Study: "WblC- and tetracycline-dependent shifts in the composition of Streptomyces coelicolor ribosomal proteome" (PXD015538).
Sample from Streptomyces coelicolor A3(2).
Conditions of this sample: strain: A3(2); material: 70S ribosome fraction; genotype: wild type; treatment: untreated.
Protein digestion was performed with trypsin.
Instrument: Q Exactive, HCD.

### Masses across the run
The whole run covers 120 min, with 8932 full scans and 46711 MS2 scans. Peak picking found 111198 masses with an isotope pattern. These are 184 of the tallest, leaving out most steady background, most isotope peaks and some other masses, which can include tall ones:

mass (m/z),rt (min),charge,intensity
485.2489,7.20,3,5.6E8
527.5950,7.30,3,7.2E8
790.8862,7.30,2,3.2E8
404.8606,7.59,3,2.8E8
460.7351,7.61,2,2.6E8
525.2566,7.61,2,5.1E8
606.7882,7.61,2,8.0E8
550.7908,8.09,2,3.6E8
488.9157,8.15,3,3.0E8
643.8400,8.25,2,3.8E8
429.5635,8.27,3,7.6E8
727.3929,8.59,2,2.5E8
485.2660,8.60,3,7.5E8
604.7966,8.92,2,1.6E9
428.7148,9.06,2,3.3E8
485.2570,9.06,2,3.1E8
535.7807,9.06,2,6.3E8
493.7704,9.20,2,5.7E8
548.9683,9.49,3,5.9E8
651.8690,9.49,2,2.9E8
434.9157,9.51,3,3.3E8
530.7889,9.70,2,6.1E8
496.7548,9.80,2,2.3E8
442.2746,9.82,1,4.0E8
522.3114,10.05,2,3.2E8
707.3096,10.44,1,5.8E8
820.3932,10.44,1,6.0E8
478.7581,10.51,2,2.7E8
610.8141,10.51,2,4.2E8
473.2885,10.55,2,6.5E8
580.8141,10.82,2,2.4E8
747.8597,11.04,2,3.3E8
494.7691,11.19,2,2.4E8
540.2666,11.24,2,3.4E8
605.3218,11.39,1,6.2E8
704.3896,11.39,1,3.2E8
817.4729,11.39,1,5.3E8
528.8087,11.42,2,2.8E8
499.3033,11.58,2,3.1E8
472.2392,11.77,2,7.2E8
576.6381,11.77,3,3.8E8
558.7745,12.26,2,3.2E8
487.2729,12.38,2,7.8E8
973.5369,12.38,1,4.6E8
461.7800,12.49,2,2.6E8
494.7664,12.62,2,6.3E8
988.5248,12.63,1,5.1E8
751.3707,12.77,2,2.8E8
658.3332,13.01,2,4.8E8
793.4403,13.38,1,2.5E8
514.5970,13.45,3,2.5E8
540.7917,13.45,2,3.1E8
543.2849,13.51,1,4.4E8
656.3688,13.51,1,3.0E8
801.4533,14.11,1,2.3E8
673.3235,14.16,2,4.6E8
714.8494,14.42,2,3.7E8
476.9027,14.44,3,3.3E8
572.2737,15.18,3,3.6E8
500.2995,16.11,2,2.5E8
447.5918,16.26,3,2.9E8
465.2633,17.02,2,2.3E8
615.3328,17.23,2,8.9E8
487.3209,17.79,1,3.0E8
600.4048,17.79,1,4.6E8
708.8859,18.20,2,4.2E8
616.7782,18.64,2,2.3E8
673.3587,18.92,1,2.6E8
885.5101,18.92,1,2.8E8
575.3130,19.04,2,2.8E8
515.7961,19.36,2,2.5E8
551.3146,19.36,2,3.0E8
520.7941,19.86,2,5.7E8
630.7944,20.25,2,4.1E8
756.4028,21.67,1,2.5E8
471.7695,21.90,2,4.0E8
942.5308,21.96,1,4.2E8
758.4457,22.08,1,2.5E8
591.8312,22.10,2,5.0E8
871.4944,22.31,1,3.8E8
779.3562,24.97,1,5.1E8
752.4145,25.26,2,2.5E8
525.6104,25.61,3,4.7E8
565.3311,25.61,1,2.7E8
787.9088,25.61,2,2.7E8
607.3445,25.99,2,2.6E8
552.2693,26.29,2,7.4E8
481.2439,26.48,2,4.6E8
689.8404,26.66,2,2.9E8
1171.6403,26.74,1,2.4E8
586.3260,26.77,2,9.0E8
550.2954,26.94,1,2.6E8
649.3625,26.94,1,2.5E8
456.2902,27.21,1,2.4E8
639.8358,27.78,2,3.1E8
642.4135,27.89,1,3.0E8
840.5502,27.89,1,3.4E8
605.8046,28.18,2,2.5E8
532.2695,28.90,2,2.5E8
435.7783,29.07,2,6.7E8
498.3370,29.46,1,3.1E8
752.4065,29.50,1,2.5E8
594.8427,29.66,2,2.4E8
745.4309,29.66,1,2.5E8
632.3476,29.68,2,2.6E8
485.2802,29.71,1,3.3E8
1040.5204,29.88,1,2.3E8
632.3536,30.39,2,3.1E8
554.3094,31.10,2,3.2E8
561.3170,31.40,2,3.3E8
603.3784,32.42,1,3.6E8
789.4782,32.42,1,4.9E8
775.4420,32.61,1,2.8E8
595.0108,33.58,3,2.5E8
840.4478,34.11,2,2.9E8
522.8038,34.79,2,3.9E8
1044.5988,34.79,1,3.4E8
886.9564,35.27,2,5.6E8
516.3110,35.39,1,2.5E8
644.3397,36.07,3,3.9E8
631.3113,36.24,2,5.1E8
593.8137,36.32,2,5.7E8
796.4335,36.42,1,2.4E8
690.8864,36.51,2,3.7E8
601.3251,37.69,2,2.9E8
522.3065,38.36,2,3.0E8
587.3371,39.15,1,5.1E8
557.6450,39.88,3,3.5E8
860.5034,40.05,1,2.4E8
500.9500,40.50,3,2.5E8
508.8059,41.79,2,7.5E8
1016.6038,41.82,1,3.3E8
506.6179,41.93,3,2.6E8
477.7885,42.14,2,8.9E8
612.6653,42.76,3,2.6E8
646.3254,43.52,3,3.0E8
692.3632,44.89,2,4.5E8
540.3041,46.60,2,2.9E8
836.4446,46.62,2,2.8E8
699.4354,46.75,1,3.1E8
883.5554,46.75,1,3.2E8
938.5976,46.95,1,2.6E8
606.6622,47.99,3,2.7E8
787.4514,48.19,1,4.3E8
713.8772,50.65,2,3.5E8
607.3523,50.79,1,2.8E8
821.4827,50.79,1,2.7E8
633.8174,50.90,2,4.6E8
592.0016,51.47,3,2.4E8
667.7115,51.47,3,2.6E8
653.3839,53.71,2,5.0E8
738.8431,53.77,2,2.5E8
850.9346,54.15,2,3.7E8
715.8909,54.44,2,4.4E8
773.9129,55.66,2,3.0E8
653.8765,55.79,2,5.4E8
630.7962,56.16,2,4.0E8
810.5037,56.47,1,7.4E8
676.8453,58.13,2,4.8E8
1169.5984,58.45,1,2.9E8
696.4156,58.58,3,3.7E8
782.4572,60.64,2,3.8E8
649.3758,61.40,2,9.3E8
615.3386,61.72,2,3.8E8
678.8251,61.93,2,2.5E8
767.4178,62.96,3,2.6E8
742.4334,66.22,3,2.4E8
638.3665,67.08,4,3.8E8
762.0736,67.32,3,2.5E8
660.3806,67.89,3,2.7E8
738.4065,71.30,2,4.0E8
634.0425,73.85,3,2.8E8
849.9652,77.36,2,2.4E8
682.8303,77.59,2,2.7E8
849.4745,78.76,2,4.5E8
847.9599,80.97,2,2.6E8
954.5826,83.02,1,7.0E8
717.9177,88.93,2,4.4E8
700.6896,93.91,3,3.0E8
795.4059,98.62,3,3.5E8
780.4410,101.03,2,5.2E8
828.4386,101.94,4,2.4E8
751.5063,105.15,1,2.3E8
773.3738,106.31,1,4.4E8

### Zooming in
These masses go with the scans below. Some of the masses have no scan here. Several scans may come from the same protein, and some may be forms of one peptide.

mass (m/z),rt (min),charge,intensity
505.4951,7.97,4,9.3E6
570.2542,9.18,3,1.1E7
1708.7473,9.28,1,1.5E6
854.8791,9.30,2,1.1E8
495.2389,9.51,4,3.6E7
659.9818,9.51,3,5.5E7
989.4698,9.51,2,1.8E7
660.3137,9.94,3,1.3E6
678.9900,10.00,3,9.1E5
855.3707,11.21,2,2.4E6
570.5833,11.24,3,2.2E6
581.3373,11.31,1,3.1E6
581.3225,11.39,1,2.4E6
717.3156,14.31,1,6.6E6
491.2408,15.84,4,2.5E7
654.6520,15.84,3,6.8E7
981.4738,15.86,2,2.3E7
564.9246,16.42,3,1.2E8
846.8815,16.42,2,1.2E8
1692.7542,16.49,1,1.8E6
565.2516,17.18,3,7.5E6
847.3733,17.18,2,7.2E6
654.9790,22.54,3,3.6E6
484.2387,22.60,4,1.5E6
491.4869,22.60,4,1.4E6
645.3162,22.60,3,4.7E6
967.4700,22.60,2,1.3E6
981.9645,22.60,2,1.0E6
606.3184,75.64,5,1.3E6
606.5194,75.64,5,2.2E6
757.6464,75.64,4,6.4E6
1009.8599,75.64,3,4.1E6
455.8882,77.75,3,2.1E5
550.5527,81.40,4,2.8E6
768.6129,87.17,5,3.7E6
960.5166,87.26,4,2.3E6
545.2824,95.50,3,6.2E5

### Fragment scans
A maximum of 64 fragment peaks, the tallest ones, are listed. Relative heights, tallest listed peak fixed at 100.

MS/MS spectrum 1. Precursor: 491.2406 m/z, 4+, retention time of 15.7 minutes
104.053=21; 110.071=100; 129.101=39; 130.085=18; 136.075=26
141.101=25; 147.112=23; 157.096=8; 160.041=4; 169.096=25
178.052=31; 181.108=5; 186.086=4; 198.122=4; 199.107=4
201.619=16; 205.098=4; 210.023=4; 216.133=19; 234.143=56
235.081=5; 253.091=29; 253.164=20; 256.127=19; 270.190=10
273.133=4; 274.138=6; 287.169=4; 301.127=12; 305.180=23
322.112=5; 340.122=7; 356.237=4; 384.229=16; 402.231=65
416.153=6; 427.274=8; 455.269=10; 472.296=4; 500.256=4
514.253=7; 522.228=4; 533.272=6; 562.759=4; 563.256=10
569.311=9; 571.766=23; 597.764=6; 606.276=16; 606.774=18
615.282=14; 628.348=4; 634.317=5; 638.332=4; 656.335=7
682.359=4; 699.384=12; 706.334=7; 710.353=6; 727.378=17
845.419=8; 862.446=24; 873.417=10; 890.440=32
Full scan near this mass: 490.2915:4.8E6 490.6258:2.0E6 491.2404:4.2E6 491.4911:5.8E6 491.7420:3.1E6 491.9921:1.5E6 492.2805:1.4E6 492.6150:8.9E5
Fragment ions: {"104.053": "imm. M", "110.071": "imm. H", "129.101": "y1-H2O", "130.085": "y1-NH3", "136.075": "imm. Y", "141.101": "internal PA-CO", "147.112": "y1", "169.096": "internal PA", "186.086": "internal NA", "201.619": "y4^2+", "216.133": "y2-H2O", "234.143": "y2", "253.091": "internal HD", "253.164": "b2-NH3", "256.127": "internal PAS", "270.190": "b2", "273.133": "internal YH-CO", "287.169": "y3-H2O", "301.127": "internal YH", "305.180": "y3", "322.112": "internal HDS-H2O", "340.122": "internal HDS", "356.237": "a3", "384.229": "b3", "402.231": "y4", "416.153": "internal YHD", "427.274": "a4", "455.269": "b4", "514.253": "b9^2+", "533.272": "y5", "562.759": "b10-H2O^2+", "563.256": "b10-NH3^2+", "569.311": "b5", "571.766": "b10^2+", "606.276": "b11-H2O^2+", "606.774": "b11-NH3^2+", "615.282": "b11^2+", "634.317": "y6", "638.332": "b6-H2O", "699.384": "a7", "706.334": "b13-H2O^2+", "710.353": "b7-NH3", "727.378": "b7", "862.446": "a8", "873.417": "b8-NH3", "890.440": "b8"}
Matches:
1. LRNANSAYHDSVTMPASK (confidence 0.99)
Source protein: Small ribosomal subunit protein uS8 (rpsH, P49399)

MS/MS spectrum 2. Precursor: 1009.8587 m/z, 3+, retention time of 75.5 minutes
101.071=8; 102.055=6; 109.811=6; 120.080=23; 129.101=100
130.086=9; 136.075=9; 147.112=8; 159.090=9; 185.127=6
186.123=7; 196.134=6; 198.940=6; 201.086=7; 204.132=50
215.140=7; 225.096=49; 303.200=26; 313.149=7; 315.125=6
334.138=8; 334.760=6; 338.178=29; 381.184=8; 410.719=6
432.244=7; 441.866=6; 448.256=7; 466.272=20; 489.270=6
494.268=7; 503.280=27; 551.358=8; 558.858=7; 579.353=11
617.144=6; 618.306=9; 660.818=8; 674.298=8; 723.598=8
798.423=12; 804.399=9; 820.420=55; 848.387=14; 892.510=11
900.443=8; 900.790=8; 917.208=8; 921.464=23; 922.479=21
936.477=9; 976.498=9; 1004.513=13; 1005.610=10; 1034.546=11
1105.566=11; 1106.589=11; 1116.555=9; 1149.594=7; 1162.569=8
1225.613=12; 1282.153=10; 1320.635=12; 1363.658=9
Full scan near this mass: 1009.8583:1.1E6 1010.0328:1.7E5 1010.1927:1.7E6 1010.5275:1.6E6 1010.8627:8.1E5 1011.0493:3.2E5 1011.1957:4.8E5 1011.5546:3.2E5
Fragment ions: {"101.071": "imm. Q", "102.055": "imm. E", "120.080": "imm. F", "129.101": "y1-H2O", "130.086": "y1-NH3", "147.112": "y1", "159.090": "imm. W", "186.123": "y2-H2O", "204.132": "y2", "303.200": "y3", "334.138": "internal EGF", "338.178": "internal SHI", "432.244": "y4", "448.256": "b4-H2O", "466.272": "b4", "503.280": "y5", "579.353": "b5", "618.306": "y6", "660.818": "y12^2+", "848.387": "y8", "892.510": "b8", "976.498": "y9", "1005.610": "b9", "1116.555": "y20-NH3^2+", "1162.569": "y10", "1320.635": "y12"}
Matches:
1. IKSHIAEILQQEGFITGWKTEDAEVGK (confidence 0.99)
Source protein: Small ribosomal subunit protein uS8 (rpsH, P49399)

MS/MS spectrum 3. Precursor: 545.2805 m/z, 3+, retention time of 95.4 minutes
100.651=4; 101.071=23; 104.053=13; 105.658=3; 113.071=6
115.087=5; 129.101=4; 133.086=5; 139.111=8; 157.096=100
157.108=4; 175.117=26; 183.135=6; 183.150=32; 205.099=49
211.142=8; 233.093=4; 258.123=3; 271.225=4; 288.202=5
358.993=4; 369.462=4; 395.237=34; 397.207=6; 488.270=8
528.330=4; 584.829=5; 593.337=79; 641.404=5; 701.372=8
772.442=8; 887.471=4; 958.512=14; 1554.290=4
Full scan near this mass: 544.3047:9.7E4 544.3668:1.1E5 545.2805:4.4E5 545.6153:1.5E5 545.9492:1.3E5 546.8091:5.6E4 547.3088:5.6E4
Fragment ions: {"104.053": "imm. M", "157.108": "y1-H2O", "175.117": "y1", "183.150": "internal PI-CO", "205.099": "a2", "211.142": "internal PI", "233.093": "b2", "288.202": "y2", "395.237": "y6^2+", "397.207": "internal DPIA", "488.270": "y8^2+", "528.330": "y4-NH3", "584.829": "y10-NH3^2+", "593.337": "y10^2+", "641.404": "y5-NH3", "701.372": "y12^2+", "772.442": "y6-NH3", "887.471": "y7-NH3", "958.512": "y8-NH3"}
Matches:
1. TMTDPIADMLTRLR (confidence 0.90)
Source protein: Small ribosomal subunit protein uS8 (rpsH, P49399)

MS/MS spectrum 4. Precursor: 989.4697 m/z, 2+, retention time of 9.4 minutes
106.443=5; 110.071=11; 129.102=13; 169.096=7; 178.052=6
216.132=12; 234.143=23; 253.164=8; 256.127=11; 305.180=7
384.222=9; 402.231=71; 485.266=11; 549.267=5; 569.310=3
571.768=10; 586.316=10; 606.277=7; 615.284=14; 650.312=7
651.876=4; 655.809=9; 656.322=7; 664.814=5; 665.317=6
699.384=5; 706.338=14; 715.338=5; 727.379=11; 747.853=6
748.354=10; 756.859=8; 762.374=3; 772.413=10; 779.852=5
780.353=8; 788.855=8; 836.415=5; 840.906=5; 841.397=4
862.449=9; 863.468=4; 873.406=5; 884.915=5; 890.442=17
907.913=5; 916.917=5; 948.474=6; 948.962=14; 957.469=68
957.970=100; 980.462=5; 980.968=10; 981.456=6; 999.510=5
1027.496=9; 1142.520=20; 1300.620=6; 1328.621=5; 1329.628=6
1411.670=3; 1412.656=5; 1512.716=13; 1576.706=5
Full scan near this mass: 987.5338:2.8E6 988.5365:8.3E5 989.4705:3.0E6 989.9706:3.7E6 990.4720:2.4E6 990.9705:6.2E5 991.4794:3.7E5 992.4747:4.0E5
Compared with scan 1, this peptide measures about 15.99 Da heavier. Shared peaks include scan 1's b5, b7, b8, b10^2+, b11^2+, y2, y3 and y4. Moved by the same mass: that scan's y5 to 549.267, y6 to 650.312.
Fragment ions: {"110.071": "imm. H", "129.102": "y1-H2O", "169.096": "internal PA", "216.132": "y2-H2O", "234.143": "y2", "253.164": "b2-NH3", "256.127": "internal PAS", "305.180": "y3", "384.222": "y4-H2O", "402.231": "y4", "485.266": "y5-CH4SO", "549.267": "y5", "569.310": "b5", "571.768": "b10^2+", "586.316": "y6-CH4SO", "606.277": "b11-H2O^2+", "615.284": "b11^2+", "650.312": "y6", "655.809": "b12-H2O^2+", "664.814": "b12^2+", "665.317": "b12^2+ M+1", "699.384": "a7", "706.338": "b13-H2O^2+", "715.338": "b13^2+", "727.379": "b7", "772.413": "y8-CH4SO", "779.852": "b14-H2O^2+", "780.353": "b14-H2O^2+ M+1", "788.855": "b14^2+", "836.415": "y8", "862.449": "a8", "873.406": "b8-NH3", "890.442": "b8", "907.913": "b17-NH3^2+", "957.469": "precursor-CH4SO^2+", "957.970": "precursor-CH4SO^2+ M+1", "980.462": "precursor-H2O^2+", "980.968": "precursor-H2O^2+ M+1", "999.510": "a9", "1027.496": "b9", "1142.520": "b10", "1300.620": "a12", "1328.621": "b12", "1329.628": "b12 M+1", "1411.670": "b13-H2O", "1412.656": "b13-NH3", "1512.716": "b14-CH4SO", "1576.706": "b14"}
Matches:
1. LRNANSAYHDSVTM[Oxidation]PASK (confidence 0.99)
Source protein: Small ribosomal subunit protein uS8 (rpsH, P49399)

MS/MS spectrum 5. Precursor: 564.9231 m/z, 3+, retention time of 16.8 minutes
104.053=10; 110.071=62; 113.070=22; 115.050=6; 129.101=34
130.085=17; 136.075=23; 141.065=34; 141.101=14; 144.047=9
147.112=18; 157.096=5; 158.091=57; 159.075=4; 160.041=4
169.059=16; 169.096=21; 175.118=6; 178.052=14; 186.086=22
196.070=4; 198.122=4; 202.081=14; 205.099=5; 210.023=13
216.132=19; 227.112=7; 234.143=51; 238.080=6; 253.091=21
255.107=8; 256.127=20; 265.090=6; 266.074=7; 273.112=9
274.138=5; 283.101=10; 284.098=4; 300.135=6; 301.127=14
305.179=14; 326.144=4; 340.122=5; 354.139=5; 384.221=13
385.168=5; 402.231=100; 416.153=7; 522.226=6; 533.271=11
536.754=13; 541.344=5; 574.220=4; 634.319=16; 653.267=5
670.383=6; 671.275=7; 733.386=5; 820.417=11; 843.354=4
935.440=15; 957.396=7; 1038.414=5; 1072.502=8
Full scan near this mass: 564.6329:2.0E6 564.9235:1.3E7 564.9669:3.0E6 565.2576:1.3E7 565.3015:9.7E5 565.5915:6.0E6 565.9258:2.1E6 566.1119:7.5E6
Compared with scan 1, this peptide measures about 269.19 Da lighter. Recurring here: scan 1's y1, y2, y3, y4, y5 and y6. Moved by the same mass: scan 1's b4 to 186.086 (b2 here).
Fragment ions: {"104.053": "imm. M", "110.071": "imm. H", "129.101": "y1-H2O", "130.085": "y1-NH3", "136.075": "imm. Y", "141.065": "internal SA-H2O", "141.101": "internal PA-CO", "147.112": "y1", "158.091": "a2", "159.075": "internal SA", "169.059": "b2-NH3", "169.096": "internal PA", "186.086": "b2", "202.081": "internal NS", "216.132": "y2-H2O", "234.143": "y2", "253.091": "internal HD", "256.127": "internal PAS", "283.101": "b3-NH3", "300.135": "internal MPA", "301.127": "internal YH", "305.179": "y3", "340.122": "internal HDS", "384.221": "y4-H2O", "402.231": "y4", "416.153": "internal YHD", "533.271": "y5", "536.754": "y10^2+", "634.319": "y6", "733.386": "y7", "820.417": "y8", "935.440": "y9", "1072.502": "y10"}
Matches:
1. NANSAYHDSVTMPASK (confidence 0.99)
Source protein: Small ribosomal subunit protein uS8 (rpsH, P49399)

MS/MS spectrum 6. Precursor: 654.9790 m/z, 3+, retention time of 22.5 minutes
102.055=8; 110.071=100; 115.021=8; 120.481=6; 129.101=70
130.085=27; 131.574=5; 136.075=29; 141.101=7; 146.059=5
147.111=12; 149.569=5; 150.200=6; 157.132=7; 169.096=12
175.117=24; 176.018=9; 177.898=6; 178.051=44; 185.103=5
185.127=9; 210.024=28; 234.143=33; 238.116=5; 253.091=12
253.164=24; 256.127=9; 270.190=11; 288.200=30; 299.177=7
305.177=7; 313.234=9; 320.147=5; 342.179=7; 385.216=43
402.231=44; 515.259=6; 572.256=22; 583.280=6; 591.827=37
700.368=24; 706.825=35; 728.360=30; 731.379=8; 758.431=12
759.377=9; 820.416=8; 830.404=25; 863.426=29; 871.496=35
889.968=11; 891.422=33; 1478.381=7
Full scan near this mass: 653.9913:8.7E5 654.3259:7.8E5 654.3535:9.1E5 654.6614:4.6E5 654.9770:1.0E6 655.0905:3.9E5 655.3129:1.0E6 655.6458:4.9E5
Relative to scan 1, this peptide measures about 0.98 Da heavier. The peaks in common include scan 1's b2, y1, y2, y3 and y4. Moved by the same mass, divided by the ion's charge: scan 1's b3 to 385.216, b7 to 728.360, b8 to 891.422, b10^2+ to 572.256.
Fragment ions: {"110.071": "imm. H", "129.101": "y1-H2O", "130.085": "y1-NH3", "136.075": "imm. Y", "141.101": "internal PA-CO", "147.111": "y1", "169.096": "internal PA", "234.143": "y2", "238.116": "internal PAS-H2O", "253.091": "internal HD", "253.164": "b2-NH3", "256.127": "internal PAS", "270.190": "b2", "305.177": "y3", "385.216": "b3", "402.231": "y4", "515.259": "y5-H2O", "572.256": "b10^2+", "700.368": "a7", "706.825": "b13-H2O^2+", "728.360": "b7", "820.416": "y8", "863.426": "a8", "891.422": "b8"}
Matches:
1. LRN[Deamidated]ANSAYHDSVTMPASK (confidence 0.85)
2. LRNAN[Deamidated]SAYHDSVTMPASK (confidence 0.10)
Same sequence; the site is what is uncertain.
Source protein: Small ribosomal subunit protein uS8 (rpsH, P49399)

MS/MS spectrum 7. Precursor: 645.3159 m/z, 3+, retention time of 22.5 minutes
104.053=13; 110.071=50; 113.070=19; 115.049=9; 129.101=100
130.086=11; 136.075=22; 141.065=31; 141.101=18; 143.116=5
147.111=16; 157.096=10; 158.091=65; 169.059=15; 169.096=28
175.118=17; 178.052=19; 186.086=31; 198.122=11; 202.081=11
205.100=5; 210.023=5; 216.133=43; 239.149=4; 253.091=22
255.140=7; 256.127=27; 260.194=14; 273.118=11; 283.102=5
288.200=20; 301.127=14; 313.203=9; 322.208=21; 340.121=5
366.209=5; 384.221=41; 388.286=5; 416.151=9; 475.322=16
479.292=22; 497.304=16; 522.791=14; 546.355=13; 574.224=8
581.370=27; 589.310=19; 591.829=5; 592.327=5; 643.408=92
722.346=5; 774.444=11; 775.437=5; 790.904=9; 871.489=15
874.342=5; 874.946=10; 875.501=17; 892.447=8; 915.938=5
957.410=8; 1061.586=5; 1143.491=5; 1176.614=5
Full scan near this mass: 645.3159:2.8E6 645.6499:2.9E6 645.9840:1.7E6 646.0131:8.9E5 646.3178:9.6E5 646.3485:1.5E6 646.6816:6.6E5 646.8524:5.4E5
Relative to scan 5, the neutral mass is about 241.18 Da heavier. Shared peaks include scan 5's b2 and y1. Shifted by that mass: that scan's y2 to 475.322 (y4 here), y3 to 546.355 (y5 here), y4 to 643.408 (y6 here), y5 to 774.444 (y7 here), y6 to 875.501 (y8 here).
Fragment ions: {"104.053": "imm. M", "110.071": "imm. H", "129.101": "y1-H2O", "130.086": "y1-NH3", "136.075": "imm. Y", "141.101": "internal PA-CO", "147.111": "y1", "158.091": "a2", "169.059": "b2-NH3", "169.096": "internal PA", "186.086": "b2", "198.122": "internal SK-H2O", "202.081": "internal NS", "216.133": "internal SK", "253.091": "internal HD", "256.127": "internal PAS", "260.194": "y2", "273.118": "internal ANS", "283.102": "b3-NH3", "301.127": "internal YH", "313.203": "y6-H2O^2+", "322.208": "y6^2+", "340.121": "internal HDS", "384.221": "internal PASK", "388.286": "y3", "416.151": "internal YHD", "475.322": "y4", "497.304": "internal PASKI", "522.791": "y10-NH3^2+", "546.355": "y5", "643.408": "y6", "774.444": "y7", "875.501": "y8", "1061.586": "y10", "1176.614": "y11"}
Matches:
1. NANSAYHDSVTMPASKIK (confidence 0.99)
Source protein: Small ribosomal subunit protein uS8 (rpsH, P49399)

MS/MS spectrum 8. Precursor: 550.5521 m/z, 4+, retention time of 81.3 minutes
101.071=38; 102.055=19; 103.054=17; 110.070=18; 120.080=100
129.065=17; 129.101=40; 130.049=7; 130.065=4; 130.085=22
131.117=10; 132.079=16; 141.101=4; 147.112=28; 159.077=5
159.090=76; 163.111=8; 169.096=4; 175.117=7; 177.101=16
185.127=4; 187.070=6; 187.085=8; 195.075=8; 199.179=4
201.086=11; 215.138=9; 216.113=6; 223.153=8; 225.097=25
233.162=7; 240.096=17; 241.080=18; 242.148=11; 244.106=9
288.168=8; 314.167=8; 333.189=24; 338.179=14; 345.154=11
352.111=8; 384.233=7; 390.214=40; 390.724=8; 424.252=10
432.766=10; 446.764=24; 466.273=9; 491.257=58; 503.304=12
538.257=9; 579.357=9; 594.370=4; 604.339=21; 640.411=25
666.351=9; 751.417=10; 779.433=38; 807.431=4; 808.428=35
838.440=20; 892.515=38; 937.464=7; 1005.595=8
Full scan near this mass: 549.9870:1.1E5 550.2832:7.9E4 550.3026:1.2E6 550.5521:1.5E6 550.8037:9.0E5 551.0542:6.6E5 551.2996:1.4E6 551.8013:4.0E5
Fragment ions: {"101.071": "imm. Q", "102.055": "imm. E", "110.070": "imm. H", "120.080": "imm. F", "129.101": "y1-H2O", "130.085": "y1-NH3", "147.112": "y1", "159.077": "internal TG", "159.090": "imm. W", "185.127": "internal IA", "187.070": "internal EG", "201.086": "internal AE", "215.138": "internal IT", "216.113": "internal GW-CO", "225.097": "internal SH", "242.148": "internal LQ", "244.106": "internal GW", "314.167": "internal IAE", "333.189": "y2", "338.179": "internal SHI", "345.154": "internal TGW", "390.214": "y3", "446.764": "b8^2+", "466.273": "b4", "491.257": "y4", "503.304": "b9^2+", "579.357": "b5", "604.339": "y5", "779.433": "b7", "808.428": "y7", "892.515": "b8", "937.464": "y8", "1005.595": "b9"}
Matches:
1. IKSHIAEILQQEGFITGWK as its M+1 isotope (confidence 0.98)
Source protein: Small ribosomal subunit protein uS8 (rpsH, P49399)

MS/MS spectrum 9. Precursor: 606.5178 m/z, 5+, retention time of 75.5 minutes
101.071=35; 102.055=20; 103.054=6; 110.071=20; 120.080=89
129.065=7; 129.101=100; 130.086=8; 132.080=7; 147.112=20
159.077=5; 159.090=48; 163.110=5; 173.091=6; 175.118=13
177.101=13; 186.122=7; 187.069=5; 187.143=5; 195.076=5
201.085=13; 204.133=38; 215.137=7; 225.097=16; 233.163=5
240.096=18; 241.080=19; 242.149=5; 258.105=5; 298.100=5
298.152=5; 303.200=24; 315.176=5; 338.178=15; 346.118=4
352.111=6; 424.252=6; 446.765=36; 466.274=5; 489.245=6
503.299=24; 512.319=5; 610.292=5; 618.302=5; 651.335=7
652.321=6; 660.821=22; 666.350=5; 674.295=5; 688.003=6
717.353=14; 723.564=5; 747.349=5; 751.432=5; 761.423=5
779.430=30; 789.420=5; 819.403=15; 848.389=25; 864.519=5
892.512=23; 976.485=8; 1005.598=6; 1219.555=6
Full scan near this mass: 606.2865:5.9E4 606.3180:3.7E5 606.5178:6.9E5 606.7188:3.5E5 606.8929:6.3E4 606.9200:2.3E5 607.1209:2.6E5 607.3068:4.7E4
Fragment ions: {"101.071": "imm. Q", "102.055": "imm. E", "110.071": "imm. H", "120.080": "imm. F", "129.101": "y1-H2O", "130.086": "y1-NH3", "147.112": "y1", "159.090": "imm. W", "173.091": "internal AE-CO", "186.122": "y2-H2O", "187.069": "internal EG", "187.143": "internal IT-CO", "201.085": "internal AE", "204.133": "y2", "215.137": "internal IT", "225.097": "internal SH", "240.096": "internal QE-H2O", "242.149": "internal LQ", "258.105": "internal QE", "303.200": "y3", "315.176": "internal WK", "338.178": "internal SHI", "346.118": "internal TED", "446.765": "b8^2+", "466.274": "b4", "503.299": "b9^2+", "610.292": "y11^2+", "618.302": "y6", "660.821": "y12^2+", "717.353": "y13^2+", "747.349": "y7", "761.423": "b7-H2O", "779.430": "b7", "789.420": "b14-NH3^2+", "819.403": "y15^2+", "848.389": "y8", "864.519": "a8", "892.512": "b8", "976.485": "y9", "1005.598": "b9"}
Matches:
1. IKSHIAEILQQEGFITGWKTEDAEVGK as its M+1 isotope (confidence 0.95)
Source protein: Small ribosomal subunit protein uS8 (rpsH, P49399)

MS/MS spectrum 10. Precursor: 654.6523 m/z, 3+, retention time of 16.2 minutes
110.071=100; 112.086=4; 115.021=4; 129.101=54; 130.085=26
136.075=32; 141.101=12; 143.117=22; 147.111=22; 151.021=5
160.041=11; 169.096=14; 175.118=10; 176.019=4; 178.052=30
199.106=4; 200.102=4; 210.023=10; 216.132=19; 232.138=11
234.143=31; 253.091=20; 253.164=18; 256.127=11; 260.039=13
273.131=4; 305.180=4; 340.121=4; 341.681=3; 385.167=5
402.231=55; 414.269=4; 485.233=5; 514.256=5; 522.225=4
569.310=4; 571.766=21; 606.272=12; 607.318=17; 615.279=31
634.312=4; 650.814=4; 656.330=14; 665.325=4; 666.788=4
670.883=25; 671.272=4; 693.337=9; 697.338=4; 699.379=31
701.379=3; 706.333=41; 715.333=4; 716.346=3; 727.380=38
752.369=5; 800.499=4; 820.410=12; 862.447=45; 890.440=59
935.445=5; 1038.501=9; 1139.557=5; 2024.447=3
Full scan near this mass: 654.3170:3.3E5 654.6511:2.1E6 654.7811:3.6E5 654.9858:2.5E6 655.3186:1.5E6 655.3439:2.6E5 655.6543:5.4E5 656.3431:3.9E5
The same neutral mass as scan 1, at another charge and at about the same time. Recurring here: scan 1's b9^2+, b10^2+, b11^2+, y1, y2, y3, y4 and y6.
Fragment ions: {"110.071": "imm. H", "112.086": "imm. R-NH3", "129.101": "y1-H2O", "130.085": "y1-NH3", "136.075": "imm. Y", "141.101": "internal PA-CO", "147.111": "y1", "169.096": "internal PA", "216.132": "y2-H2O", "234.143": "y2", "253.091": "internal HD", "253.164": "b2-NH3", "256.127": "internal PAS", "305.180": "y3", "340.121": "internal HDS", "402.231": "y4", "514.256": "b9^2+", "569.310": "b5", "571.766": "b10^2+", "606.272": "b11-H2O^2+", "615.279": "b11^2+", "634.312": "y6", "656.330": "b6", "699.379": "a7", "706.333": "b13-H2O^2+", "715.333": "b13^2+", "716.346": "y7-NH3", "727.380": "b7", "820.410": "y8", "862.447": "a8", "890.440": "b8", "935.445": "y9"}
Matches:
1. LRNANSAYHDSVTMPASK (confidence 0.99)
Source protein: Small ribosomal subunit protein uS8 (rpsH, P49399)

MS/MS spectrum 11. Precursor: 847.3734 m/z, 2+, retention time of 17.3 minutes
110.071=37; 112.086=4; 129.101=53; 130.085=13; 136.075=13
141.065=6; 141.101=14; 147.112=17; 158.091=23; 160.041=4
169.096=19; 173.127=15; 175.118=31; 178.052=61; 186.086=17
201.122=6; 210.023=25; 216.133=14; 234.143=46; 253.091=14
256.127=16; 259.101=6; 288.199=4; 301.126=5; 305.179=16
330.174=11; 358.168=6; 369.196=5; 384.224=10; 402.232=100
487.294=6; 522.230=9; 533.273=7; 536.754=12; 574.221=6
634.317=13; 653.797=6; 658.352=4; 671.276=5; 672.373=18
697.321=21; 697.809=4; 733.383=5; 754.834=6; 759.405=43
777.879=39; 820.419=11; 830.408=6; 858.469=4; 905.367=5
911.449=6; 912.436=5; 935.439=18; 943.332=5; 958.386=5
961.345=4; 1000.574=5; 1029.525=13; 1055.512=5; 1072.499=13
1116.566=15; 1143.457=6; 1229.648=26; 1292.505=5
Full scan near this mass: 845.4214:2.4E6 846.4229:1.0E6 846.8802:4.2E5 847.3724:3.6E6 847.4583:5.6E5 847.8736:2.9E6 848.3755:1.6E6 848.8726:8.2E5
Compared with scan 5, this peptide measures about 0.98 Da heavier. Recurring here: that scan's y4, y5, y6, y7, y8, y9, y10 and y10^2+.
Fragment ions: {"110.071": "imm. H", "129.101": "y1-H2O", "130.085": "y1-NH3", "136.075": "imm. Y", "141.101": "internal PA-CO", "147.112": "y1", "158.091": "a2", "169.096": "internal PA", "173.127": "internal VT-CO", "186.086": "b2", "201.122": "internal VT", "216.133": "y2-H2O", "234.143": "y2", "253.091": "internal HD", "256.127": "internal PAS", "301.126": "internal YH", "305.179": "y3", "384.224": "y4-H2O", "402.232": "y4", "533.273": "y5", "536.754": "y10^2+", "634.317": "y6", "653.797": "y12^2+", "697.321": "y13^2+", "733.383": "y7", "754.834": "y14^2+", "820.419": "y8", "935.439": "y9", "943.332": "b9-H2O", "961.345": "b9", "1072.499": "y10", "1143.457": "b11-H2O", "1292.505": "b12"}
Matches:
1. NAN[Deamidated]SAYHDSVTMPASK (confidence 0.98)
Source protein: Small ribosomal subunit protein uS8 (rpsH, P49399)

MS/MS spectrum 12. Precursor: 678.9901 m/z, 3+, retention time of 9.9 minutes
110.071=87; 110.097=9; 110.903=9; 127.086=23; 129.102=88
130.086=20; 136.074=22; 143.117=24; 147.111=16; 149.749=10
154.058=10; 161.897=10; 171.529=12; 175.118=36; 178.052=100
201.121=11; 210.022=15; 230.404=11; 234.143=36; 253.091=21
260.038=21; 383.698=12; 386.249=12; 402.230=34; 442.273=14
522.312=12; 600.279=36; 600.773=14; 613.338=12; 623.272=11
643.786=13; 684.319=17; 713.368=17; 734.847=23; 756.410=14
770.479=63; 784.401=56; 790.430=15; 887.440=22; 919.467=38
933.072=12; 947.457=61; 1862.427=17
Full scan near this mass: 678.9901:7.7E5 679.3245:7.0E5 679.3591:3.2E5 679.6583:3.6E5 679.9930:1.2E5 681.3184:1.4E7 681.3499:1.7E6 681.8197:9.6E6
Fragment ions: {"110.071": "imm. H", "129.102": "y1-H2O", "130.086": "y1-NH3", "136.074": "imm. Y", "143.117": "a1", "147.111": "y1", "201.121": "internal VT", "234.143": "y2", "253.091": "internal HD", "383.698": "b7-H2O^2+", "402.230": "y4", "600.279": "b10^2+", "643.786": "b11^2+", "684.319": "b12-H2O^2+", "713.368": "b6", "734.847": "b13-H2O^2+", "756.410": "a7", "784.401": "b7", "887.440": "y9-CH4SO", "919.467": "a8", "947.457": "b8"}
Matches:
1. [Carbamidomethyl]-LRNANSAYHDSVTM[Oxidation]PASK (confidence 0.35)
Source protein: Small ribosomal subunit protein uS8 (rpsH, P49399), if the peptide is right

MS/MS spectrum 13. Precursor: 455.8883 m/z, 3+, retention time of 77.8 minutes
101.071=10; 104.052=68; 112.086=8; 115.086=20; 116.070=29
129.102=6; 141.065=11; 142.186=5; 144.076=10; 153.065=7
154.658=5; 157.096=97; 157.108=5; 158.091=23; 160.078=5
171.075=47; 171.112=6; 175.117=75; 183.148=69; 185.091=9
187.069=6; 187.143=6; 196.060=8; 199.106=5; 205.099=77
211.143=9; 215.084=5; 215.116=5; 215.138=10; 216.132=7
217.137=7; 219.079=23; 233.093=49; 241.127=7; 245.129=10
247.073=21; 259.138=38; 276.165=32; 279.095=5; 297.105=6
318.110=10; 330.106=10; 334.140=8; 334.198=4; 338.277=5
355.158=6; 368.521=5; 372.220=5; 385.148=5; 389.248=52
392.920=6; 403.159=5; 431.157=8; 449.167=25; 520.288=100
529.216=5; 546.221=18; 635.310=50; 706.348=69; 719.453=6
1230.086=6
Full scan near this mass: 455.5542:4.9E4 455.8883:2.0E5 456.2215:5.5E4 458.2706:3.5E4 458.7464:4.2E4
Fragment ions: {"104.052": "imm. M", "112.086": "imm. R-NH3", "157.108": "y1-H2O", "158.091": "y1-NH3", "175.117": "y1", "183.148": "internal PI-CO", "187.069": "internal AD", "187.143": "internal LT-CO", "205.099": "a2", "211.143": "internal PI", "215.084": "b2-H2O", "215.138": "internal LT", "217.137": "internal ML-CO", "219.079": "internal DM-CO", "233.093": "b2", "245.129": "internal ML", "247.073": "internal DM", "259.138": "y2-NH3", "276.165": "y2", "318.110": "internal ADM", "334.140": "b3", "372.220": "y3-NH3", "389.248": "y3", "431.157": "b4-H2O", "449.167": "b4", "520.288": "y4", "546.221": "b5", "635.310": "y5", "706.348": "y6"}
Matches:
1. TMTDPIADMLTR as its M+1 isotope (confidence 0.99)
Source protein: Small ribosomal subunit protein uS8 (rpsH, P49399)

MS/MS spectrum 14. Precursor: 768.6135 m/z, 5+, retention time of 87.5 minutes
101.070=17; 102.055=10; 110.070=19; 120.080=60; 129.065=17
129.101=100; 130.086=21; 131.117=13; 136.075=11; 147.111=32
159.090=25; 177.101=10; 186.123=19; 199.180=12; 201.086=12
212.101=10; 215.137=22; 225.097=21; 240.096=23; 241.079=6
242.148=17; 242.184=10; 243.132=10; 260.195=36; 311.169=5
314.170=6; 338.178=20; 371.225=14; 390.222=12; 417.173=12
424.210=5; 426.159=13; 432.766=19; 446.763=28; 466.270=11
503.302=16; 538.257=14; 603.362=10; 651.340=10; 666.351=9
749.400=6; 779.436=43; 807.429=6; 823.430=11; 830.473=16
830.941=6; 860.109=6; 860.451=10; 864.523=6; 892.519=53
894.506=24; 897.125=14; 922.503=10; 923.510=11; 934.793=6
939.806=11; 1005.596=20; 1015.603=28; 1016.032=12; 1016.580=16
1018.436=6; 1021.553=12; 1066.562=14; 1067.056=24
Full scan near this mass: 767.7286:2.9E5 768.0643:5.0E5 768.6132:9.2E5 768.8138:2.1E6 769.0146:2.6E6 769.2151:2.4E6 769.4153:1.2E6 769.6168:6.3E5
Relative to scan 2, the neutral mass is about 811.48 Da heavier. Recurring here: scan 2's b4, b8, b9 and y1. Shifted by that mass, divided by the ion's charge: scan 2's y2 to 1015.603 (y9 here), y12^2+ to 1066.562 (y19^2+ here).
Fragment ions: {"101.070": "imm. Q", "102.055": "imm. E", "110.070": "imm. H", "120.080": "imm. F", "129.101": "y1-H2O", "130.086": "y1-NH3", "147.111": "y1", "159.090": "imm. W", "186.123": "internal GK", "201.086": "internal AE", "215.137": "internal IT", "225.097": "internal SH", "242.148": "internal LQ", "242.184": "b2", "243.132": "internal EI", "260.195": "y2", "314.170": "internal IAE", "338.178": "internal SHI", "371.225": "y3-H2O", "390.222": "b7^2+", "446.763": "b8^2+", "466.270": "b4", "503.302": "b9^2+", "603.362": "y5", "779.436": "b7", "860.109": "y23^3+", "860.451": "y23^3+ M+1", "864.523": "a8", "892.519": "b8", "1005.596": "b9", "1015.603": "y9", "1016.032": "y18^2+", "1066.562": "y19^2+", "1067.056": "y19^2+ M+1"}
Matches:
1. IKSHIAEILQQEGFITGWKTEDAEVGKNLTLELK (confidence 0.90)
Source protein: Small ribosomal subunit protein uS8 (rpsH, P49399)

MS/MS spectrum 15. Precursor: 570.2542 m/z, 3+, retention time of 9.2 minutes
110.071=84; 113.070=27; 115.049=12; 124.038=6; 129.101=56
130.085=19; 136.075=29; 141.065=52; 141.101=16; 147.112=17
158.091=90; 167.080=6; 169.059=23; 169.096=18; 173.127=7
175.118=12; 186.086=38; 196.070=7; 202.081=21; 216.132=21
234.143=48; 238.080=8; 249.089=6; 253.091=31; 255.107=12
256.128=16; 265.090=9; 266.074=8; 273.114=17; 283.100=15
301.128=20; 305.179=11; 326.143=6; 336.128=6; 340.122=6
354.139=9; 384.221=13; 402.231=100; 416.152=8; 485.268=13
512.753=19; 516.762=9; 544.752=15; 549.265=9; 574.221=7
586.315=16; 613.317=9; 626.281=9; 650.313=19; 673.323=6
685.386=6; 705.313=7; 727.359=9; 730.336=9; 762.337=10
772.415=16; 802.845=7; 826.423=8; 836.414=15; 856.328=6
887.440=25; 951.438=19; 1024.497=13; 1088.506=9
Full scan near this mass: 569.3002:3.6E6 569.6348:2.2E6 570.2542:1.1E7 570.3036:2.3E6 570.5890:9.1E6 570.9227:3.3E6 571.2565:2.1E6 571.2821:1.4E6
Relative to scan 5, this peptide measures about 15.99 Da heavier. Recurring here: scan 5's b2, y1, y2, y3 and y4. Moved by the same mass, divided by the ion's charge: that scan's y5 to 549.265, y6 to 650.313, y8 to 836.414, y9 to 951.438, y10^2+ to 544.752.
Fragment ions: {"110.071": "imm. H", "129.101": "y1-H2O", "130.085": "y1-NH3", "136.075": "imm. Y", "141.101": "internal PA-CO", "147.112": "y1", "158.091": "a2", "169.059": "b2-NH3", "169.096": "internal PA", "186.086": "b2", "202.081": "internal NS", "216.132": "y2-H2O", "234.143": "y2", "249.089": "internal TM[Oxidation]", "253.091": "internal HD", "256.128": "internal PAS", "283.100": "b3-NH3", "301.128": "internal YH", "305.179": "y3", "340.122": "internal HDS", "384.221": "y4-H2O", "402.231": "y4", "416.152": "internal YHD", "485.268": "y5-CH4SO", "512.753": "y10-CH4SO^2+", "544.752": "y10^2+", "549.265": "y5", "586.315": "y6-CH4SO", "626.281": "y11^2+", "650.313": "y6", "685.386": "y7-CH4SO", "705.313": "y13^2+", "730.336": "y14-CH4SO^2+", "762.337": "y14^2+", "772.415": "y8-CH4SO", "836.414": "y8", "887.440": "y9-CH4SO", "951.438": "y9", "1024.497": "y10-CH4SO"}
Matches:
1. NANSAYHDSVTM[Oxidation]PASK (confidence 0.99)
Source protein: Small ribosomal subunit protein uS8 (rpsH, P49399)

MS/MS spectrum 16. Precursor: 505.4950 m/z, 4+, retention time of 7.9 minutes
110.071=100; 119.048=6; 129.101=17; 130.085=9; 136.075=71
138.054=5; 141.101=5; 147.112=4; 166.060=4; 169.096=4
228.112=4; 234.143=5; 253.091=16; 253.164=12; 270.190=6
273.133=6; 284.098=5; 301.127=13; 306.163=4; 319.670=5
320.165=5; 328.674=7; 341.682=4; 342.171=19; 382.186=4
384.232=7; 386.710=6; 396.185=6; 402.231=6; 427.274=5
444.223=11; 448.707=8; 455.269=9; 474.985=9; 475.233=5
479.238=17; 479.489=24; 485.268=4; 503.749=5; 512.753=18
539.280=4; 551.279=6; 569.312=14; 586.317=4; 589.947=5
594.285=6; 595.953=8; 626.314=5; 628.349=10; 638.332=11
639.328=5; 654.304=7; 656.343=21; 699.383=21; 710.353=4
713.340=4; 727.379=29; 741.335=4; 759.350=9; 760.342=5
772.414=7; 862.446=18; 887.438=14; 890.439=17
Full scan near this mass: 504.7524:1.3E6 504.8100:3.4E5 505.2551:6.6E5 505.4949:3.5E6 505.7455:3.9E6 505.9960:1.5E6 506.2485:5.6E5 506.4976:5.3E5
Fragment ions: {"110.071": "imm. H", "129.101": "y1-H2O", "130.085": "y1-NH3", "136.075": "imm. Y", "141.101": "internal PA-CO", "147.112": "y1", "169.096": "internal PA", "234.143": "y2", "253.091": "internal HD", "253.164": "b2-NH3", "270.190": "b2", "273.133": "internal YH-CO", "301.127": "internal YH", "319.670": "b6-H2O^2+", "320.165": "b6-NH3^2+", "328.674": "b6^2+", "384.232": "b3", "402.231": "y4", "427.274": "a4", "455.269": "b4", "569.312": "b5", "628.349": "a6", "638.332": "b6-H2O", "656.343": "b6", "699.383": "a7", "710.353": "b7-NH3", "727.379": "b7", "862.446": "a8", "890.439": "b8"}
Matches:
1. LRNANSAYHDSVTM[Carbamidomethyl]PASK (confidence 0.40)
2. LRNANSAYH[Carbamidomethyl]DSVTMPASK (confidence 0.30)
Same sequence; the site is what is uncertain.
Source protein: Small ribosomal subunit protein uS8 (rpsH, P49399), if the peptide is right

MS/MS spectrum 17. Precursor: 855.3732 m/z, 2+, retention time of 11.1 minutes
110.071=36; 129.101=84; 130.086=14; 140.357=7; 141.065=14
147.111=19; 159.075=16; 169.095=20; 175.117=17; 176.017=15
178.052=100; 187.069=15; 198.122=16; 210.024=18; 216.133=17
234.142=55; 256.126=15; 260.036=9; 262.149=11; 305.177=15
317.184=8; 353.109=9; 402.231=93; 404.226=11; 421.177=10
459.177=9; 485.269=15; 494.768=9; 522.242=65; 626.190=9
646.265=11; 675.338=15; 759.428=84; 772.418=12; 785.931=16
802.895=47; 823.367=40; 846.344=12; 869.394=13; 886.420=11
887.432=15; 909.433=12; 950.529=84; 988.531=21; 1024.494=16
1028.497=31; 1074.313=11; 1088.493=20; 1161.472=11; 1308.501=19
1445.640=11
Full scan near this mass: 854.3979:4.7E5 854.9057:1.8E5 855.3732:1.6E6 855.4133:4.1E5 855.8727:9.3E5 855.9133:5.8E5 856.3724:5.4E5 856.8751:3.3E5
Relative to scan 15, this peptide measures about 0.99 Da heavier. Shared peaks include that scan's y1, y2, y3 and y4.
Fragment ions: {"110.071": "imm. H", "129.101": "y1-H2O", "130.086": "y1-NH3", "147.111": "y1", "159.075": "a2", "187.069": "b2", "216.133": "y2-H2O", "234.142": "y2", "256.126": "internal PAS", "305.177": "y3", "402.231": "y4", "459.177": "b5", "485.269": "y5-CH4SO", "823.367": "precursor-CH4SO^2+", "887.432": "y9-CH4SO", "1024.494": "y10-CH4SO", "1088.493": "y10", "1161.472": "b11", "1308.501": "b12"}
Matches:
1. N[Deamidated]ANSAYHDSVTM[Oxidation]PASK (confidence 0.95)
Source protein: Small ribosomal subunit protein uS8 (rpsH, P49399)

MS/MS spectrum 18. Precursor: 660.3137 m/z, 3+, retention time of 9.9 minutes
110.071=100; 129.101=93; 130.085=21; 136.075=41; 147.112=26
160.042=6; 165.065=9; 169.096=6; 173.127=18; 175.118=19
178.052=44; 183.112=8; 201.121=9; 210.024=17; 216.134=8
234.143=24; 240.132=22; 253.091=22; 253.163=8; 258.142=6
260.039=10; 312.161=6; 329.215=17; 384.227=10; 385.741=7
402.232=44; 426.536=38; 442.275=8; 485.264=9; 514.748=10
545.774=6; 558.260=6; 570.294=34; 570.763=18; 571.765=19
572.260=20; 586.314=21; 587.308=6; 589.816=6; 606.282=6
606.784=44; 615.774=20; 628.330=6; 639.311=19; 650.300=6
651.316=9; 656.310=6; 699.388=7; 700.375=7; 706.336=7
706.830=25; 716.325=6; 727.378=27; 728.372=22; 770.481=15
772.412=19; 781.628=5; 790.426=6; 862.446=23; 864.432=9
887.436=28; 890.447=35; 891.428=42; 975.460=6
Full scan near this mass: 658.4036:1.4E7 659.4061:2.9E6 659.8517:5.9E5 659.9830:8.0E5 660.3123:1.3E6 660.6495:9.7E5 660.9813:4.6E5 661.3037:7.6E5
Relative to scan 4, this peptide measures about 0.99 Da heavier. Shared peaks include that scan's y2 and y4. Moved by the same mass, divided by the ion's charge: that scan's b5 to 570.294, b7 to 728.372, b8 to 891.428, b10^2+ to 572.260, b11^2+ to 615.774.
Fragment ions: {"110.071": "imm. H", "129.101": "y1-H2O", "130.085": "y1-NH3", "136.075": "imm. Y", "147.112": "y1", "169.096": "internal PA", "173.127": "internal VT-CO", "183.112": "internal VT-H2O", "201.121": "internal VT", "216.134": "y2-H2O", "234.143": "y2", "253.091": "internal HD", "253.163": "b2-NH3", "384.227": "y4-H2O", "402.232": "y4", "514.748": "b9^2+", "570.294": "b5", "572.260": "b10^2+", "586.314": "y6-CH4SO", "615.774": "b11^2+", "639.311": "b6-H2O", "656.310": "b12-H2O^2+", "706.830": "b13-H2O^2+", "728.372": "b7", "772.412": "y8-CH4SO", "887.436": "y9-CH4SO", "891.428": "b8"}
Matches:
1. LRNAN[Deamidated]SAYHDSVTM[Oxidation]PASK (confidence 0.65)
2. LRN[Deamidated]ANSAYHDSVTM[Oxidation]PASK (confidence 0.30)
Same sequence; the site is what is uncertain.
Source protein: Small ribosomal subunit protein uS8 (rpsH, P49399)

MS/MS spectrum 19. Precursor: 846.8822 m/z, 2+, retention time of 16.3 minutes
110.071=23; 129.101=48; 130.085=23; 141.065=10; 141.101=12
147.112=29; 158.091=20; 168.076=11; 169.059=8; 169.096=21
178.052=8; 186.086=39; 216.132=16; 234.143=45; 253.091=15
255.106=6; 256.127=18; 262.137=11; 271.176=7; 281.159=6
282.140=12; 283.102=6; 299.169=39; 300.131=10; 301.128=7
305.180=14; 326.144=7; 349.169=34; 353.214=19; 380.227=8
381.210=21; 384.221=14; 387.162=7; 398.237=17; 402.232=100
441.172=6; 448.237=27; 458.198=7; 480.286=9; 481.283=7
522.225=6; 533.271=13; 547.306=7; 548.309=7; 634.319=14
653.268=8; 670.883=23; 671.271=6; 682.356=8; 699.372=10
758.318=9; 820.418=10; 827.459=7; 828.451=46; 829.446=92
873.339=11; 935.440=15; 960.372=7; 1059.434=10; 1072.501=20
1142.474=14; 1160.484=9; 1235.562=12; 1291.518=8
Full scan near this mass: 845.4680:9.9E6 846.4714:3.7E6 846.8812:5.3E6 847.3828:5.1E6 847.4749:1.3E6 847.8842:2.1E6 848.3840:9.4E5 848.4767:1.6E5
Same neutral mass as scan 5, at another charge and at about the same time. The peaks in common include that scan's y2, y3, y4, y5, y6, y8, y9 and y10.
Fragment ions: {"110.071": "imm. H", "129.101": "y1-H2O", "130.085": "y1-NH3", "141.101": "internal PA-CO", "147.112": "y1", "158.091": "a2", "168.076": "b2-H2O", "169.059": "b2-NH3", "169.096": "internal PA", "186.086": "b2", "216.132": "y2-H2O", "234.143": "y2", "253.091": "internal HD", "256.127": "internal PAS", "283.102": "b3-NH3", "300.131": "b3", "301.128": "internal YH", "305.180": "y3", "384.221": "y4-H2O", "387.162": "b4", "402.232": "y4", "441.172": "b5-NH3", "458.198": "b5", "533.271": "y5", "634.319": "y6", "758.318": "b7", "820.418": "y8", "873.339": "b8", "935.440": "y9", "960.372": "b9", "1059.434": "b10", "1072.501": "y10", "1142.474": "b11-H2O", "1160.484": "b11", "1235.562": "y11", "1291.518": "b12"}
Matches:
1. NANSAYHDSVTMPASK (confidence 0.99)
Source protein: Small ribosomal subunit protein uS8 (rpsH, P49399)

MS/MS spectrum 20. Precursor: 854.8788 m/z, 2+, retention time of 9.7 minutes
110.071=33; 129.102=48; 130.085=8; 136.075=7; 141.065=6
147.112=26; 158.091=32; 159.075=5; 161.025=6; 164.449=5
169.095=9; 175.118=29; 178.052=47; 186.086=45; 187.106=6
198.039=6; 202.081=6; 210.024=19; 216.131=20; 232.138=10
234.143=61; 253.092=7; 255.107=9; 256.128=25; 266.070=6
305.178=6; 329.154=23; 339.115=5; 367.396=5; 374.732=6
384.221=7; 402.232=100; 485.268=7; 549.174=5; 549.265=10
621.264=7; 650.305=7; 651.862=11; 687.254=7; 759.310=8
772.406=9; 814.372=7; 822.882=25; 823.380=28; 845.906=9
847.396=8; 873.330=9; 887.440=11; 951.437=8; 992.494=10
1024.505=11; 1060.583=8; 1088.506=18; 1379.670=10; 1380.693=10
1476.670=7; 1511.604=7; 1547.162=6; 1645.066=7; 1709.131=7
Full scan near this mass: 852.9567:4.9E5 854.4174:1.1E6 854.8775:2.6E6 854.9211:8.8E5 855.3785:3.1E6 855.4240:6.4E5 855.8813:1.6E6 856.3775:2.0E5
Same neutral mass as scan 15, at another charge and at about the same time. Recurring here: scan 15's b2, y1, y2, y3, y4, y5, y6 and y9.
Fragment ions: {"110.071": "imm. H", "129.102": "y1-H2O", "130.085": "y1-NH3", "136.075": "imm. Y", "141.065": "internal SA-H2O", "147.112": "y1", "158.091": "a2", "159.075": "internal SA", "169.095": "internal PA", "186.086": "b2", "187.106": "internal SV", "202.081": "internal NS", "216.131": "y2-H2O", "234.143": "y2", "253.092": "internal HD", "256.128": "internal PAS", "305.178": "y3", "384.221": "y4-H2O", "402.232": "y4", "485.268": "y5-CH4SO", "549.265": "y5", "621.264": "b6", "650.305": "y6", "822.882": "precursor-CH4SO^2+", "823.380": "precursor-CH4SO^2+ M+1", "887.440": "y9-CH4SO", "951.437": "y9", "1088.506": "y10"}
Matches:
1. NANSAYHDSVTM[Oxidation]PASK (confidence 0.98)
Source protein: Small ribosomal subunit protein uS8 (rpsH, P49399)

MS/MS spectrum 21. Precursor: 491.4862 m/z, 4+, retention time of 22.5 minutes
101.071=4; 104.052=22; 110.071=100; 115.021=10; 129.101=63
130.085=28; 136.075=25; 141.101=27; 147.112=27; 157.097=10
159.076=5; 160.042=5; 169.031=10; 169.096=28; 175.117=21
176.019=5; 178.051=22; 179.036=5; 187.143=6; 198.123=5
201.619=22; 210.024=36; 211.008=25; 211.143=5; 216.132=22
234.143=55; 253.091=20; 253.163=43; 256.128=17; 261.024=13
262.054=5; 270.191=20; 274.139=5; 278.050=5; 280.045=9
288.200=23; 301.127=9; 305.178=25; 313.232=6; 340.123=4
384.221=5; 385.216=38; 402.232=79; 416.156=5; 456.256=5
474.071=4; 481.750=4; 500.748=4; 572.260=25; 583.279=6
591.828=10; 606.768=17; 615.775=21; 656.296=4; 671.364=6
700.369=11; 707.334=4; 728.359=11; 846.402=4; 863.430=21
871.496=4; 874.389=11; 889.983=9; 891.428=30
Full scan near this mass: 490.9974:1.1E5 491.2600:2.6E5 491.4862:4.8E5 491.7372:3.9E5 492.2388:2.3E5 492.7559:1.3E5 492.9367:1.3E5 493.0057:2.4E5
Same neutral mass as scan 6, at another charge and at about the same time. Shared peaks include that scan's b3, b7, b8, b10^2+, y1, y2, y3 and y4.
Fragment ions: {"104.052": "imm. M", "110.071": "imm. H", "129.101": "y1-H2O", "130.085": "y1-NH3", "136.075": "imm. Y", "141.101": "internal PA-CO", "147.112": "y1", "159.076": "internal SA", "169.096": "internal PA", "201.619": "y4^2+", "216.132": "y2-H2O", "234.143": "y2", "253.091": "internal HD", "253.163": "b2-NH3", "256.128": "internal PAS", "270.191": "b2", "301.127": "internal YH", "305.178": "y3", "340.123": "internal HDS", "384.221": "y4-H2O", "385.216": "b3", "402.232": "y4", "416.156": "internal YHD", "456.256": "b4", "572.260": "b10^2+", "606.768": "b11-H2O^2+", "615.775": "b11^2+", "656.296": "b12-H2O^2+", "700.369": "a7", "728.359": "b7", "863.430": "a8", "874.389": "b8-NH3", "891.428": "b8"}
Matches:
1. LRN[Deamidated]ANSAYHDSVTMPASK (confidence 0.95)
Source protein: Small ribosomal subunit protein uS8 (rpsH, P49399)

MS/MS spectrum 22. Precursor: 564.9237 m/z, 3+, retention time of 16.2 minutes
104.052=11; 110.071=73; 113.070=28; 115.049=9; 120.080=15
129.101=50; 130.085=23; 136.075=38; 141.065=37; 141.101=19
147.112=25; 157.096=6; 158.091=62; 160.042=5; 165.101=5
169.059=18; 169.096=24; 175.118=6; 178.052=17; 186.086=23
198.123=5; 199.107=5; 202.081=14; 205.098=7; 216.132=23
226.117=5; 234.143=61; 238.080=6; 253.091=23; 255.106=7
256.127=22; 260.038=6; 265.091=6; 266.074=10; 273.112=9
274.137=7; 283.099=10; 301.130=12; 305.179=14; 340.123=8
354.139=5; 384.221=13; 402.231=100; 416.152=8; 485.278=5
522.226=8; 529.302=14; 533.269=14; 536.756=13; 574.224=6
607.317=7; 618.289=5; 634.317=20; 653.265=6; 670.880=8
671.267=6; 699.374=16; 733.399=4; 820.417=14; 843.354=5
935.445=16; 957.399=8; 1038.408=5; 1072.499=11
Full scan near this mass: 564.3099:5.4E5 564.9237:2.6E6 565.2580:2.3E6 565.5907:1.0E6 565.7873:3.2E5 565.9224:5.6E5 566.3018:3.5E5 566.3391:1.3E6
Same neutral mass as scan 19, at another charge and at about the same time. Shared peaks include that scan's y2, y3, y4, y5, y6, y8, y9 and y10.
Fragment ions: {"104.052": "imm. M", "110.071": "imm. H", "129.101": "y1-H2O", "130.085": "y1-NH3", "136.075": "imm. Y", "141.101": "internal PA-CO", "147.112": "y1", "158.091": "a2", "169.059": "b2-NH3", "169.096": "internal PA", "186.086": "b2", "202.081": "internal NS", "216.132": "y2-H2O", "234.143": "y2", "253.091": "internal HD", "256.127": "internal PAS", "283.099": "b3-NH3", "301.130": "internal YH", "305.179": "y3", "340.123": "internal HDS", "384.221": "y4-H2O", "402.231": "y4", "416.152": "internal YHD", "533.269": "y5", "536.756": "y10^2+", "618.289": "y11^2+", "634.317": "y6", "820.417": "y8", "935.445": "y9", "1072.499": "y10"}
Matches:
1. NANSAYHDSVTMPASK (confidence 0.99)
Source protein: Small ribosomal subunit protein uS8 (rpsH, P49399)

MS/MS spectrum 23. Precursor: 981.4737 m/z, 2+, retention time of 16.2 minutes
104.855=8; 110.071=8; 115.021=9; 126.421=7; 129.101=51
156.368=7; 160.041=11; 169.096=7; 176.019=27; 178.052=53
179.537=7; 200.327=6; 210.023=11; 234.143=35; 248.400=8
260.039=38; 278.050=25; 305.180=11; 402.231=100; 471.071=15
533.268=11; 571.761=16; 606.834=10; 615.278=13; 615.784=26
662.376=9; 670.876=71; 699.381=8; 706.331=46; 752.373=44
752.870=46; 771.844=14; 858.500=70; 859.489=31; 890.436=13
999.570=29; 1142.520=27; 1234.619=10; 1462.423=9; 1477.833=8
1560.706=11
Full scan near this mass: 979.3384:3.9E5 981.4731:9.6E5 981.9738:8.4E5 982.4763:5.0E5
Same neutral mass as scan 1, at another charge and at about the same time. Recurring here: scan 1's b8, b10^2+, b11^2+, y2, y3, y4 and y5.
Fragment ions: {"110.071": "imm. H", "129.101": "y1-H2O", "234.143": "y2", "305.180": "y3", "402.231": "y4", "533.268": "y5", "571.761": "b10^2+", "615.278": "b11^2+", "706.331": "b13-H2O^2+", "771.844": "b14-H2O^2+", "890.436": "b8", "1142.520": "b10", "1560.706": "b14"}
Matches:
1. LRNANSAYHDSVTMPASK (confidence 0.90)
Source protein: Small ribosomal subunit protein uS8 (rpsH, P49399)

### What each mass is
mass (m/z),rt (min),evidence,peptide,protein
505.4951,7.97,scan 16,LRNANSAYHDSVTM[Carbamidomethyl]PASK (only a guess),"rpsH, if the peptide is right"
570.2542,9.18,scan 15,NANSAYHDSVTM[Oxidation]PASK,rpsH
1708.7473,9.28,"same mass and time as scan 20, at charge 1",NANSAYHDSVTM[Oxidation]PASK,rpsH
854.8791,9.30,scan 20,NANSAYHDSVTM[Oxidation]PASK,rpsH
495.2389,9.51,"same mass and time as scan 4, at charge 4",LRNANSAYHDSVTM[Oxidation]PASK,rpsH
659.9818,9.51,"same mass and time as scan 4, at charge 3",LRNANSAYHDSVTM[Oxidation]PASK,rpsH
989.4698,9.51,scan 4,LRNANSAYHDSVTM[Oxidation]PASK,rpsH
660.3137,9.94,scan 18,LRNAN[Deamidated]SAYHDSVTM[Oxidation]PASK (site uncertain),rpsH
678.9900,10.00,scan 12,[Carbamidomethyl]-LRNANSAYHDSVTM[Oxidation]PASK (only a guess),"rpsH, if the peptide is right"
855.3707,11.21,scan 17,N[Deamidated]ANSAYHDSVTM[Oxidation]PASK,rpsH
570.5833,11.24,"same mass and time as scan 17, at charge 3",N[Deamidated]ANSAYHDSVTM[Oxidation]PASK,rpsH
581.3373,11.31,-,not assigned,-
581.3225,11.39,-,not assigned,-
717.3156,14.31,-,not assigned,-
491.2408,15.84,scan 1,LRNANSAYHDSVTMPASK,rpsH
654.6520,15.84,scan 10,LRNANSAYHDSVTMPASK,rpsH
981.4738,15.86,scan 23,LRNANSAYHDSVTMPASK,rpsH
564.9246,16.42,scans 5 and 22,NANSAYHDSVTMPASK,rpsH
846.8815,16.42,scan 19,NANSAYHDSVTMPASK,rpsH
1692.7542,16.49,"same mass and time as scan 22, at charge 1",NANSAYHDSVTMPASK,rpsH
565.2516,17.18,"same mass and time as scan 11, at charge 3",NAN[Deamidated]SAYHDSVTMPASK,rpsH
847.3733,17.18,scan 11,NAN[Deamidated]SAYHDSVTMPASK,rpsH
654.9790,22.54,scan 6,LRN[Deamidated]ANSAYHDSVTMPASK (site uncertain),rpsH
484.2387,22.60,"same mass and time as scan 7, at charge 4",NANSAYHDSVTMPASKIK,rpsH
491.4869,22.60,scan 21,LRN[Deamidated]ANSAYHDSVTMPASK,rpsH
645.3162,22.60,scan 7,NANSAYHDSVTMPASKIK,rpsH
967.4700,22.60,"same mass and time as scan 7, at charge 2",NANSAYHDSVTMPASKIK,rpsH
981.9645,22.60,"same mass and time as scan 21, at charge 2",LRN[Deamidated]ANSAYHDSVTMPASK,rpsH
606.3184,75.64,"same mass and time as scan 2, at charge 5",IKSHIAEILQQEGFITGWKTEDAEVGK,rpsH
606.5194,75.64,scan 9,IKSHIAEILQQEGFITGWKTEDAEVGK as its M+1 isotope,rpsH
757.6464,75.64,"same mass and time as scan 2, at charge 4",IKSHIAEILQQEGFITGWKTEDAEVGK,rpsH
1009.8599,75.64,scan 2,IKSHIAEILQQEGFITGWKTEDAEVGK,rpsH
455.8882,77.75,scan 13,TMTDPIADMLTR as its M+1 isotope,rpsH
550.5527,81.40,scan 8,IKSHIAEILQQEGFITGWK as its M+1 isotope,rpsH
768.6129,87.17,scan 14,IKSHIAEILQQEGFITGWKTEDAEVGKNLTLELK,rpsH
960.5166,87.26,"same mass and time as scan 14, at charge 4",IKSHIAEILQQEGFITGWKTEDAEVGKNLTLELK,rpsH
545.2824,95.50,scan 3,TMTDPIADMLTRLR,rpsH

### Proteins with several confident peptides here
- Scans 1, 2, 3, 4, 5, 6, 7, 8, 9, 10, 11, 13, 14, 15, 17, 18, 19, 20, 21, 22 and 23: 8 peptides of Small ribosomal subunit protein uS8 (rpsH, P49399). These scans cover residues 2-65 of its 132 residues. Scans 12 and 16 may belong here too.